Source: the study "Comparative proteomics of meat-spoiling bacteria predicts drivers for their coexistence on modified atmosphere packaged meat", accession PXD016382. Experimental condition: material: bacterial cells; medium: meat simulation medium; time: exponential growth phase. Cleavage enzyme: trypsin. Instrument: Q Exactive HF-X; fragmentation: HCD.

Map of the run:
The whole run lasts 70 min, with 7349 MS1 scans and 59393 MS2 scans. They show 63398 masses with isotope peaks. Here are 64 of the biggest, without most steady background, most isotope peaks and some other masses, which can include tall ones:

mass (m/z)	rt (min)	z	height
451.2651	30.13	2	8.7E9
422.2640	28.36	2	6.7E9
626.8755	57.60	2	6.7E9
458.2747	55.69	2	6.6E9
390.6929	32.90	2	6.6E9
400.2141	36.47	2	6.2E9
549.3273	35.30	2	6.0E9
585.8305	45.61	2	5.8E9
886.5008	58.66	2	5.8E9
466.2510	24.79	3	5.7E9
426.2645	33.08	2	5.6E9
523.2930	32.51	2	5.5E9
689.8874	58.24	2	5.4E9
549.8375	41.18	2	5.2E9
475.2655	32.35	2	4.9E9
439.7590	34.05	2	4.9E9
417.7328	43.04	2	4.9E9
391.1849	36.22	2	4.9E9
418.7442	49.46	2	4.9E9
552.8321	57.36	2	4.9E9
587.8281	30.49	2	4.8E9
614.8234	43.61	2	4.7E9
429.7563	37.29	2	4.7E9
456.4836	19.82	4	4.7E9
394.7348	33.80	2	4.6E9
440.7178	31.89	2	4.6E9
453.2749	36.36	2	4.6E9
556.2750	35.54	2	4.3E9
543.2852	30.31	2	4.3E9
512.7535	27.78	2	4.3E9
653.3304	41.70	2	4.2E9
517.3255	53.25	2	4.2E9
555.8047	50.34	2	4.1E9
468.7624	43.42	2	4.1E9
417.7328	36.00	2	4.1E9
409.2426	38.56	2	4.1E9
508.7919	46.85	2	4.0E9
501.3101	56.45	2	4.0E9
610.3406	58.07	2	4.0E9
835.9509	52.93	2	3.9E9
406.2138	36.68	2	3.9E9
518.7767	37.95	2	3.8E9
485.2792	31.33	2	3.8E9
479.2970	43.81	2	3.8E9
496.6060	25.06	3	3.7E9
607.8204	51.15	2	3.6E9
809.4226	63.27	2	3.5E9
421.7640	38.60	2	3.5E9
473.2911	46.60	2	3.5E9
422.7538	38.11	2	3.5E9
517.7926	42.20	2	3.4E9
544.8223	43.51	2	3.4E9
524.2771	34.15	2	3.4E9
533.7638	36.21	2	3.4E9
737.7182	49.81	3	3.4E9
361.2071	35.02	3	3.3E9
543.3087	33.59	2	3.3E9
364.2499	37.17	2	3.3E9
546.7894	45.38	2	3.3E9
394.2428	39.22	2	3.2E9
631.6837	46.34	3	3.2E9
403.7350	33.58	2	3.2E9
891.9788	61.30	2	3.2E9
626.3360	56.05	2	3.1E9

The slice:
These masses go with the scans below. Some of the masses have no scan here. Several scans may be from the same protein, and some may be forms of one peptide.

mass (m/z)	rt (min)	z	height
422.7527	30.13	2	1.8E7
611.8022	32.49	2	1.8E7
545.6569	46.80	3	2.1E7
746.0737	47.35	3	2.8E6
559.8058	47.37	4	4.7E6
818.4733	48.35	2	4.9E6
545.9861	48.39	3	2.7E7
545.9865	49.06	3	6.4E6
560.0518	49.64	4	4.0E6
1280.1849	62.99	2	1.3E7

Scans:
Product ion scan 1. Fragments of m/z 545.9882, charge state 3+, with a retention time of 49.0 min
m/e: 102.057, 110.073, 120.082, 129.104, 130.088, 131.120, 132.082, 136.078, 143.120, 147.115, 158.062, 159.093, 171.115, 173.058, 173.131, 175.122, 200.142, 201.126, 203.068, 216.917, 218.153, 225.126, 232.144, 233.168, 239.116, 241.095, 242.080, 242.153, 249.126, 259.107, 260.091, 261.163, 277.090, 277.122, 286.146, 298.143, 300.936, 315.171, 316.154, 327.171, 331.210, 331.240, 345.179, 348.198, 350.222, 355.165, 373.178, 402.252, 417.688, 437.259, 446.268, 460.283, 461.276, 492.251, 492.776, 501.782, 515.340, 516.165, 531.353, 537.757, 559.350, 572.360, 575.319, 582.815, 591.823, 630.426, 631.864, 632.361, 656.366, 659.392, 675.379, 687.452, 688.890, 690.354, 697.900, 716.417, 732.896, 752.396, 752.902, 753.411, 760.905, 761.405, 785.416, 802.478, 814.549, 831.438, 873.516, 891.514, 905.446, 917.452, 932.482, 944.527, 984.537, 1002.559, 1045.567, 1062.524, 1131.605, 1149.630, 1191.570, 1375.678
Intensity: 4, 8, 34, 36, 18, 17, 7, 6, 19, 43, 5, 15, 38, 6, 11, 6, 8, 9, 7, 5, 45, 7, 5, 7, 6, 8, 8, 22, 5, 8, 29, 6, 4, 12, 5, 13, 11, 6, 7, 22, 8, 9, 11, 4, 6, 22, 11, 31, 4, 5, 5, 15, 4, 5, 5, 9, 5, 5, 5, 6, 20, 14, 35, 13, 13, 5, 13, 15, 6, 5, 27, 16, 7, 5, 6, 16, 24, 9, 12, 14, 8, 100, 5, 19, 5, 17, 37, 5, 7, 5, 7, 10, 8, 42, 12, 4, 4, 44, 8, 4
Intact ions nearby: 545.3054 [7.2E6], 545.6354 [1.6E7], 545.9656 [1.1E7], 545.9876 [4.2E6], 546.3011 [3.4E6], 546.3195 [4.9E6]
Fragment ions: 110.073 [imm. H], 175.122 [y1], 225.126 [b2-NH3], 232.144 [y2], 242.153 [b2], 331.210 [y3], 402.252 [y4], 515.340 [y5], 572.360 [y6], 582.815 [y12-H2O²⁺], 591.823 [y12²⁺], 659.392 [y7], 688.890 [y14-H2O²⁺], 697.900 [y14²⁺], 716.417 [y8], 753.411 [y15-NH3²⁺], 831.438 [y9], 944.527 [y10]
Ranking:
  LQLVHTLN[+0.9840]GSGLAVGR | confident, 99%

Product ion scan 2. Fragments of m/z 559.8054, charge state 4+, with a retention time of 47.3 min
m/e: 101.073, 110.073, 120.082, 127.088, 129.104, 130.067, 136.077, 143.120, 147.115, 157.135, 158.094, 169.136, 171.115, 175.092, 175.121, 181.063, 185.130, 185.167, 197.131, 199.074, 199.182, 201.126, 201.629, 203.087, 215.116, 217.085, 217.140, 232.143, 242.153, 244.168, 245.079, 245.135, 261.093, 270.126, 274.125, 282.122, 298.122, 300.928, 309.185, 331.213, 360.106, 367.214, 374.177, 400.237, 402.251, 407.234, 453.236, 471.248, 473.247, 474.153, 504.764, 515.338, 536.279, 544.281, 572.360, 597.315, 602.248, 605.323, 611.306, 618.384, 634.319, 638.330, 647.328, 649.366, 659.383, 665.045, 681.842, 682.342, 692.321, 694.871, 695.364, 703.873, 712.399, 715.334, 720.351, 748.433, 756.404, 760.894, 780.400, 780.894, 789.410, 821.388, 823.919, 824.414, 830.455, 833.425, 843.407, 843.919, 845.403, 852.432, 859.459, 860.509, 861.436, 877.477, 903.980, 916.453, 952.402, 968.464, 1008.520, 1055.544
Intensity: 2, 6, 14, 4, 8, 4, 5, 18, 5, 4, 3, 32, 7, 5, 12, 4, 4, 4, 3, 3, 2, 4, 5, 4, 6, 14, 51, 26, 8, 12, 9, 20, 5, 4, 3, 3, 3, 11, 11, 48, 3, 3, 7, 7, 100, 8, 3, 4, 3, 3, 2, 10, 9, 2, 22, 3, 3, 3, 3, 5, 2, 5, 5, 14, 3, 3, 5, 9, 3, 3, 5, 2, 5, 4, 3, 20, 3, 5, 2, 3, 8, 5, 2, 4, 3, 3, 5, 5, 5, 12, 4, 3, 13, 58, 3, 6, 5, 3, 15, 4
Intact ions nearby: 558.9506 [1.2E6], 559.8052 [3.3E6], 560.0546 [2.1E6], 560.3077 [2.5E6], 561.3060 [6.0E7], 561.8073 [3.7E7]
Compared with scan 1, the neutral mass is about 600.25 Da heavier. Recurring here: scan 1's y1, y2, y3, y4, y5, y6 and y7.
Fragment ions: 101.073 [imm. Q], 110.073 [imm. H], 143.120 [GL-CO internal], 157.135 [LA-CO internal], 158.094 [y1-NH3], 171.115 [GL internal], 175.121 [y1], 185.130 [LA internal], 201.629 [y4²⁺], 215.116 [y2-NH3], 217.085 [a2], 232.143 [y2], 242.153 [LQ internal], 245.079 [b2], 331.213 [y3], 360.106 [b3], 402.251 [y4], 474.153 [b4], 515.338 [y5], 572.360 [y6], 602.248 [b5], 638.330 [b11-H2O²⁺], 647.328 [b11²⁺], 659.383 [y7], 694.871 [b12-H2O²⁺], 695.364 [b12-NH3²⁺], 703.873 [b12²⁺], 715.334 [b6], 760.894 [b13²⁺], 780.400 [b14-H2O²⁺], 780.894 [b14-NH3²⁺], 789.410 [b14²⁺], 823.919 [b15-H2O²⁺], 824.414 [b15-NH3²⁺], 830.455 [y9], 852.432 [b16-H2O²⁺], 861.436 [b16²⁺], 1055.544 [b9]
Ranking:
  DEDNKLQLVHTLNGSGLAVGR | confident, 99%
Probably mixed in: AMAYAMFASR, 2+, precursor 559.77. Ions: 203.087 [b2], 274.125 [b3], 611.306 [y5], 682.342 [y6], 845.403 [y7]

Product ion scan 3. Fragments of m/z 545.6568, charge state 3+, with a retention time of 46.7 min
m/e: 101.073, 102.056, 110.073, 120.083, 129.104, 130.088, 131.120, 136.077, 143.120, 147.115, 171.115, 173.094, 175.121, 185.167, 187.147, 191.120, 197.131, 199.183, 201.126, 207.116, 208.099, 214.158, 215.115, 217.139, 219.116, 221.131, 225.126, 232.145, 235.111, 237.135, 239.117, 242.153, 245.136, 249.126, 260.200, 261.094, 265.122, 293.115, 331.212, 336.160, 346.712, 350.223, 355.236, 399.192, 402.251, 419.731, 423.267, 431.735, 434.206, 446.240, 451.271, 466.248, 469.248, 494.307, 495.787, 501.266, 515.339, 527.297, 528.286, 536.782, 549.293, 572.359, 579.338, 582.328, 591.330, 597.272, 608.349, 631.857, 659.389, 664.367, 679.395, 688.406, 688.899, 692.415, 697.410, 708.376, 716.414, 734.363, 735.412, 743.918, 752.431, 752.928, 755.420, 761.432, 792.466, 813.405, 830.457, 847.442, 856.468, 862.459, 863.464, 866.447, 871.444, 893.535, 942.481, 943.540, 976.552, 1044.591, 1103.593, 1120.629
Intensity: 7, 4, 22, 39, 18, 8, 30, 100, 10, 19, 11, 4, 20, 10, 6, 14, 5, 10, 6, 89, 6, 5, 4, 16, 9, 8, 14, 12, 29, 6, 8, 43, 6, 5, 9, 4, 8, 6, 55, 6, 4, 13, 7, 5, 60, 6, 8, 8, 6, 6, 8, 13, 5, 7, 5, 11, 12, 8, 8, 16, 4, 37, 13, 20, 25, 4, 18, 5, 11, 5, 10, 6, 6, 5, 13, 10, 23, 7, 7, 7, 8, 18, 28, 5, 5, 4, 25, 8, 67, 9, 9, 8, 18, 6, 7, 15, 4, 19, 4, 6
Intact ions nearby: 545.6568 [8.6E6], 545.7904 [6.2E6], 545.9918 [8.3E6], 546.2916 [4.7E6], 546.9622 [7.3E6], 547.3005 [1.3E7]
Against scan 1, this peptide measures about 0.99 Da lighter. Shared peaks include scan 1's y1, y2, y3, y4, y5, y6, y7 and y8. Shifted by that mass, divided by the ion's charge: scan 1's y9 to 830.457, y10 to 943.540, y12²⁺ to 591.330, y14²⁺ to 697.410.
Fragment ions: 101.073 [imm. Q], 110.073 [imm. H], 175.121 [y1], 214.158 [a2], 215.115 [y2-NH3], 225.126 [b2-NH3], 232.145 [y2], 242.153 [b2], 331.212 [y3], 346.712 [b6²⁺], 350.223 [LVH internal], 355.236 [b3], 402.251 [y4], 451.271 [b8-H2O²⁺], 466.248 [HTLN internal], 515.339 [y5], 572.359 [y6], 582.328 [y12-H2O²⁺], 591.330 [y12²⁺], 608.349 [b12-H2O²⁺], 631.857 [y13-H2O²⁺], 659.389 [y7], 688.406 [y14-H2O²⁺], 688.899 [y14-NH3²⁺], 692.415 [b6], 697.410 [y14²⁺], 716.414 [y8], 752.431 [y15-H2O²⁺], 752.928 [y15-NH3²⁺], 761.432 [y15²⁺], 830.457 [y9], 943.540 [y10], 1044.591 [y11], 1103.593 [b11-NH3], 1120.629 [b11]
Ranking:
  LQLVHTLNGSGLAVGR | confident, 99%
Probably mixed in: AYTFNAYLK, 2+, precursor 545.79. Ions: 147.115 [y1], 235.111 [b2], 260.200 [y2], 336.160 [b3], 423.267 [y3], 494.307 [y4], 597.272 [b5], 755.420 [y6], 856.468 [y7]

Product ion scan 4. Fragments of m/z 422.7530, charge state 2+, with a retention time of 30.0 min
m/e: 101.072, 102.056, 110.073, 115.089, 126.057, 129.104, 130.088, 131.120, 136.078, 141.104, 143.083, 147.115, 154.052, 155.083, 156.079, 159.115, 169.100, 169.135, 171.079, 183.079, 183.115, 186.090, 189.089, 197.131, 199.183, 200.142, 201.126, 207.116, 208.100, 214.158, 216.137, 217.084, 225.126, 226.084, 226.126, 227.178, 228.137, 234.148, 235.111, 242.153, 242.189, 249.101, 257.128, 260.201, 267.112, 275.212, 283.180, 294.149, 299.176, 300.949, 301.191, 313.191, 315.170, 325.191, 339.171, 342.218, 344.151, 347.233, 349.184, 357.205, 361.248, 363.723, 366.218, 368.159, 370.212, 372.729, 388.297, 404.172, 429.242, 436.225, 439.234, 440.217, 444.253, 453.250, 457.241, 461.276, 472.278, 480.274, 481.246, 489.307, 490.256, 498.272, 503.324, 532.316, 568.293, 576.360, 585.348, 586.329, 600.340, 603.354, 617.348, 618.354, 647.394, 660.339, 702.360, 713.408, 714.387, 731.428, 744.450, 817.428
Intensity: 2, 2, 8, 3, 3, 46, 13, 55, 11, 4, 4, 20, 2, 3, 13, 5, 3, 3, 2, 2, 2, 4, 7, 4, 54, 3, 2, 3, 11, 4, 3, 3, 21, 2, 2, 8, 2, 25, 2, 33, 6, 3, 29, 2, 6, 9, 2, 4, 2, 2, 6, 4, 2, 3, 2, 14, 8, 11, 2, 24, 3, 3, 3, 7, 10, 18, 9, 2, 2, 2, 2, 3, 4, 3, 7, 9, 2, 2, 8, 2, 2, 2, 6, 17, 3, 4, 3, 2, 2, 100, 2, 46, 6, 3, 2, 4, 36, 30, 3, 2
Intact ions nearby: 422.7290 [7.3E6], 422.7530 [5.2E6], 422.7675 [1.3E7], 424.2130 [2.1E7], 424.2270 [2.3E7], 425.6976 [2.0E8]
Fragment ions: 101.072 [imm. Q], 129.104 [y1-H2O], 130.088 [y1-NH3], 147.115 [y1], 214.158 [a2], 225.126 [b2-NH3], 242.153 [b2], 275.212 [y2], 339.171 [b3-NH3], 357.205 [y6-H2O²⁺], 472.278 [y4-NH3], 489.307 [y4], 585.348 [y5-H2O], 586.329 [y5-NH3], 603.354 [y5], 713.408 [y6-H2O], 714.387 [y6-NH3]
Ranking:
  LQNDVKK | possible, 55%
  other | possible, 45%
Probably mixed in: VPAFKPGK, 2+, precursor 422.26. Ions: 197.131 [b2], 301.191 [y3], 576.360 [y5], 647.394 [y6], 744.450 [y7]

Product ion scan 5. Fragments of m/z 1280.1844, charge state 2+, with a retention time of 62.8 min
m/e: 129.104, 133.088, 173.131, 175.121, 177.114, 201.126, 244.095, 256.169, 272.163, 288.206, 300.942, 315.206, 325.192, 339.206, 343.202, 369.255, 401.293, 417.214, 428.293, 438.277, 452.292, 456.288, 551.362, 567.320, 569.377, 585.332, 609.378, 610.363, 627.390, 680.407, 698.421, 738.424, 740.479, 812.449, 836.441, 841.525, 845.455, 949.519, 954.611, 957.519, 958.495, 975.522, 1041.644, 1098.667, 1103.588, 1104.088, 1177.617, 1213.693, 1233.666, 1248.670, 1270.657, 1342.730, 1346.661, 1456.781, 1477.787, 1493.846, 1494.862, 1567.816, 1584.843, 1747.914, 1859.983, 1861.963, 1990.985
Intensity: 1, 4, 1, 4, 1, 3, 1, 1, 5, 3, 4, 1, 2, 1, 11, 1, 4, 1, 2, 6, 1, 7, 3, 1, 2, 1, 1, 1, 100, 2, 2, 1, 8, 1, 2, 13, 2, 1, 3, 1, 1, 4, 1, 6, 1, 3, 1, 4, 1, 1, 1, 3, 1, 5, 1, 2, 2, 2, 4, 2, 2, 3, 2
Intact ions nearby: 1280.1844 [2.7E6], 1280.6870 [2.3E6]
Fragment ions: 173.131 [a2], 175.121 [y1], 201.126 [b2], 244.095 [EN internal], 256.169 [AAI internal], 272.163 [b3], 288.206 [y2], 315.206 [a4], 325.192 [b4-H2O], 343.202 [b4], 369.255 [AAIL internal], 401.293 [y3], 428.293 [a5], 438.277 [b5-H2O], 456.288 [b5], 551.362 [b6-H2O], 569.377 [b6], 609.378 [y5-H2O], 610.363 [y5-NH3], 627.390 [y5], 680.407 [b7-H2O], 698.421 [b7], 740.479 [y6], 841.525 [y7], 954.611 [y8], 957.519 [b9-H2O], 958.495 [b9-NH3], 975.522 [b9], 1041.644 [y9], 1098.667 [y10], 1103.588 [b10], 1213.693 [y11], 1342.730 [y12], 1346.661 [b12], 1456.781 [y13], 1567.816 [y14-NH3], 1584.843 [y14], 1747.914 [y15], 1861.963 [y16], 1990.985 [y17]
Ranking:
  TVAAILENYQNEDGSITIPEILR | confident, 99%

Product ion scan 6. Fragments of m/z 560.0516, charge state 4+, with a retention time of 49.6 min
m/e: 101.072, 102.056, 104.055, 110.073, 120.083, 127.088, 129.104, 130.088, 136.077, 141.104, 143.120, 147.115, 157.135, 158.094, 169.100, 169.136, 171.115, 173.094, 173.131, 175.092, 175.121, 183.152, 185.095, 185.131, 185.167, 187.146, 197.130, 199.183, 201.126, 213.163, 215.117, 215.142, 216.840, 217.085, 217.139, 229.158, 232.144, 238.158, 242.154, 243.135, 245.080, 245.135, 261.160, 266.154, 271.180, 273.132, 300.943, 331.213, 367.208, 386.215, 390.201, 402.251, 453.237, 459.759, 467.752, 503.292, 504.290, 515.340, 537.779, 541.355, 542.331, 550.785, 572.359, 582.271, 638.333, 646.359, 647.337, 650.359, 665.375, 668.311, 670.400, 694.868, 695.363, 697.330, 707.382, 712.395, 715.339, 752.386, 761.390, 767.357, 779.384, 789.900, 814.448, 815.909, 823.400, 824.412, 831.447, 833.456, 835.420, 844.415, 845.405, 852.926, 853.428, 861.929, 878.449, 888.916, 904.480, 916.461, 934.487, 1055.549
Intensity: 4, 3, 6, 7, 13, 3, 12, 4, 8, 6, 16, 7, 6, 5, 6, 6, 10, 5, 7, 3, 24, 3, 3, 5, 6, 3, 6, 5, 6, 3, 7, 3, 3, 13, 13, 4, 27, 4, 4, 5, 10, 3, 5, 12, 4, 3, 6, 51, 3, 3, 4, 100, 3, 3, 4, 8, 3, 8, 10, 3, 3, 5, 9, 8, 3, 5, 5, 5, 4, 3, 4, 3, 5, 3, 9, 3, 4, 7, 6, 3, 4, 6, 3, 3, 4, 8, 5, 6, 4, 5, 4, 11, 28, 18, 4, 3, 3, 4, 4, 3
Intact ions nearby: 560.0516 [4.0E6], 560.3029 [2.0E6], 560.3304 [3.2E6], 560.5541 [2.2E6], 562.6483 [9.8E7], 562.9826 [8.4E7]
Against scan 2, this peptide measures about 0.98 Da heavier. The peaks in common include scan 2's b9, b11²⁺, y1, y2, y3, y4, y5 and y6. Moved by the same mass, divided by the ion's charge: scan 2's b13²⁺ to 761.390, b14²⁺ to 789.900, b16²⁺ to 861.929, y9 to 831.447.
Fragment ions: 101.072 [imm. Q], 102.056 [imm. E], 110.073 [imm. H], 143.120 [GL-CO internal], 157.135 [LA-CO internal], 158.094 [y1-NH3], 171.115 [GL internal], 175.121 [y1], 185.131 [LA internal], 185.167 [LV-CO internal], 187.146 [TL-CO internal], 197.130 [TL-H2O internal], 213.163 [LV internal], 215.117 [y2-NH3], 215.142 [TL internal], 217.085 [a2], 232.144 [y2], 242.154 [LQ internal], 245.080 [b2], 331.213 [y3], 402.251 [y4], 515.340 [y5], 572.359 [y6], 638.333 [b11-H2O²⁺], 647.337 [b11²⁺], 694.868 [b12-H2O²⁺], 695.363 [b12-NH3²⁺], 697.330 [b6-H2O], 715.339 [b6], 752.386 [b13-H2O²⁺], 761.390 [b13²⁺], 789.900 [b14²⁺], 824.412 [b15-H2O²⁺], 831.447 [y9], 852.926 [b16-H2O²⁺], 861.929 [b16²⁺], 1055.549 [b9]
Ranking:
  DEDNKLQLVHTLN[+0.9840]GSGLAVGR | confident, 98%

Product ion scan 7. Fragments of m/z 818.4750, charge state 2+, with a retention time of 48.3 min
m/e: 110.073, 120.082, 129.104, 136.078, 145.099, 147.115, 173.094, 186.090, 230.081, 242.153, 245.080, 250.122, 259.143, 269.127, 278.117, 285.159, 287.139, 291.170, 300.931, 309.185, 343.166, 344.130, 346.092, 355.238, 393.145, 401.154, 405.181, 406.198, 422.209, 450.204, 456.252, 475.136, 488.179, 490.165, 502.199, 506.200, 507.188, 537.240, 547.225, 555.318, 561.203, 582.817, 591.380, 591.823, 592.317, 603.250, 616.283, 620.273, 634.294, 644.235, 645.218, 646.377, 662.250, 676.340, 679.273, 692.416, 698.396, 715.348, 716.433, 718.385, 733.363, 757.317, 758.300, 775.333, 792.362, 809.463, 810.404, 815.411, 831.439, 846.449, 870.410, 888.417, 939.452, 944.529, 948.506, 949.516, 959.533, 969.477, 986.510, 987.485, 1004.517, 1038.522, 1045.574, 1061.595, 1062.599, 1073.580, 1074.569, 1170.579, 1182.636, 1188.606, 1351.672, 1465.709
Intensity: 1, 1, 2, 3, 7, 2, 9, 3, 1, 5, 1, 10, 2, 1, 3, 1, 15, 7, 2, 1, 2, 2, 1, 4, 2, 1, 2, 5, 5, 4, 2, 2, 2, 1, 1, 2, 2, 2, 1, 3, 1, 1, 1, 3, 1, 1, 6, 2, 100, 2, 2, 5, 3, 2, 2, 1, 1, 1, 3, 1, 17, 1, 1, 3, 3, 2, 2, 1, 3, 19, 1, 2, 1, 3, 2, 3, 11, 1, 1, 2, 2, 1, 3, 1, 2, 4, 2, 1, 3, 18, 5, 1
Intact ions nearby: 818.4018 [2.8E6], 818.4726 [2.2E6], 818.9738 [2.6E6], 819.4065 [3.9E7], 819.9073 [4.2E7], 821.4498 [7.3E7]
The same neutral mass as scan 1, at another charge. Shared peaks include scan 1's b2, y9, y10 and y12²⁺.
Fragment ions: 110.073 [imm. H], 242.153 [b2], 355.238 [b3], 582.817 [y12-H2O²⁺], 591.823 [y12²⁺], 692.416 [b6], 698.396 [y8-H2O], 809.463 [prec-H2O²⁺], 831.439 [y9], 944.529 [y10], 959.533 [b9-H2O], 1045.574 [y11], 1182.636 [y12]
Ranking:
  LQLVHTLN[+0.9840]GSGLAVGR | possible, 55%
  other | possible, 45%

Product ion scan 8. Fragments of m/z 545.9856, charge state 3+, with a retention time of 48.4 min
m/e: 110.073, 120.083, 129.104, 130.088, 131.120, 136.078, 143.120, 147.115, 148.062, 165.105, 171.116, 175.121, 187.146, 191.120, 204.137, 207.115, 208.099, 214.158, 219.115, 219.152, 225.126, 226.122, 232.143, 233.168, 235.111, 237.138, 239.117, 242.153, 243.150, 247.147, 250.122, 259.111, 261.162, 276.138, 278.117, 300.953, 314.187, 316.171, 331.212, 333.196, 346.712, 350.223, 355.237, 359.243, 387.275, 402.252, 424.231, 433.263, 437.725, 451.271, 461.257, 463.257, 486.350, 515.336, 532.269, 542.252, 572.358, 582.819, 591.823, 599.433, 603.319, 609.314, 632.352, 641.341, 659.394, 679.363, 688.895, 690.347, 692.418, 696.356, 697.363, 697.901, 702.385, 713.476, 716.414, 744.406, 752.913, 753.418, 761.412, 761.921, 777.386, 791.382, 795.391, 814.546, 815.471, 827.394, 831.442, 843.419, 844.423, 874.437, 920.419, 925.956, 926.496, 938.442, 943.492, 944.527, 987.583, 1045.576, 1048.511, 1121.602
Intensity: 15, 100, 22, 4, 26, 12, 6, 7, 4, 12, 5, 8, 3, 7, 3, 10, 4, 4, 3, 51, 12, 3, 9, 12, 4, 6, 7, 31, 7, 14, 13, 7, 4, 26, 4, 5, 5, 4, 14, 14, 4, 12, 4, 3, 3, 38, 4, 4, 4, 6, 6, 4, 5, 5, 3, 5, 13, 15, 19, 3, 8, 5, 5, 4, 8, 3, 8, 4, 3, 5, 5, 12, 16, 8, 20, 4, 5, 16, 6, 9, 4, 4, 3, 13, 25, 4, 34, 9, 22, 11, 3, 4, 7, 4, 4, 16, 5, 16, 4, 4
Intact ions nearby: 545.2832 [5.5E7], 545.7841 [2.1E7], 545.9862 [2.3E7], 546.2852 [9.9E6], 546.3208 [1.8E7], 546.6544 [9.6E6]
The same precursor as scan 1. The peaks in common include that scan's y5, y6, y7, y8, y9, y10, y12²⁺ and y14²⁺.
Fragment ions: 110.073 [imm. H], 175.121 [y1], 214.158 [a2], 225.126 [b2-NH3], 232.143 [y2], 242.153 [b2], 314.187 [y3-NH3], 331.212 [y3], 346.712 [b6²⁺], 350.223 [LVH internal], 355.237 [b3], 402.252 [y4], 451.271 [LVHT internal], 515.336 [y5], 572.358 [y6], 582.819 [y12-H2O²⁺], 591.823 [y12²⁺], 632.352 [y13-H2O²⁺], 659.394 [y7], 688.895 [y14-H2O²⁺], 692.418 [b6], 697.901 [y14²⁺], 716.414 [y8], 753.418 [y15-NH3²⁺], 761.921 [y15²⁺], 831.442 [y9], 944.527 [y10], 1045.576 [y11], 1121.602 [b11]
Ranking:
  LQLVHTLN[+0.9840]GSGLAVGR | confident, 99%

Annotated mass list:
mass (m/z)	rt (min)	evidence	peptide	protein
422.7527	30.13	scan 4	LQNDVKK (uncertain)	-
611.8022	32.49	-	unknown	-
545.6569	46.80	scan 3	LQLVHTLNGSGLAVGR	serS
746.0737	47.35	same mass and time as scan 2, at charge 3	DEDNKLQLVHTLNGSGLAVGR	serS
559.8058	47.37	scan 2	DEDNKLQLVHTLNGSGLAVGR	serS
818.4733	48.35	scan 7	LQLVHTLN[+0.9840]GSGLAVGR (uncertain)	serS, if the peptide is right
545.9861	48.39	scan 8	LQLVHTLN[+0.9840]GSGLAVGR	serS
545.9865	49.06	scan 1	LQLVHTLN[+0.9840]GSGLAVGR	serS
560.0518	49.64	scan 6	DEDNKLQLVHTLN[+0.9840]GSGLAVGR	serS
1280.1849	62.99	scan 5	TVAAILENYQNEDGSITIPEILR	serS

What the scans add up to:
- Scans 1, 2, 3, 5, 6 and 8: 3 peptides of Serine--tRNA ligase (serS, A0A9Q3SWU9). These scans cover residues 378-421 of its 436 residues. Scan 7 may belong here too.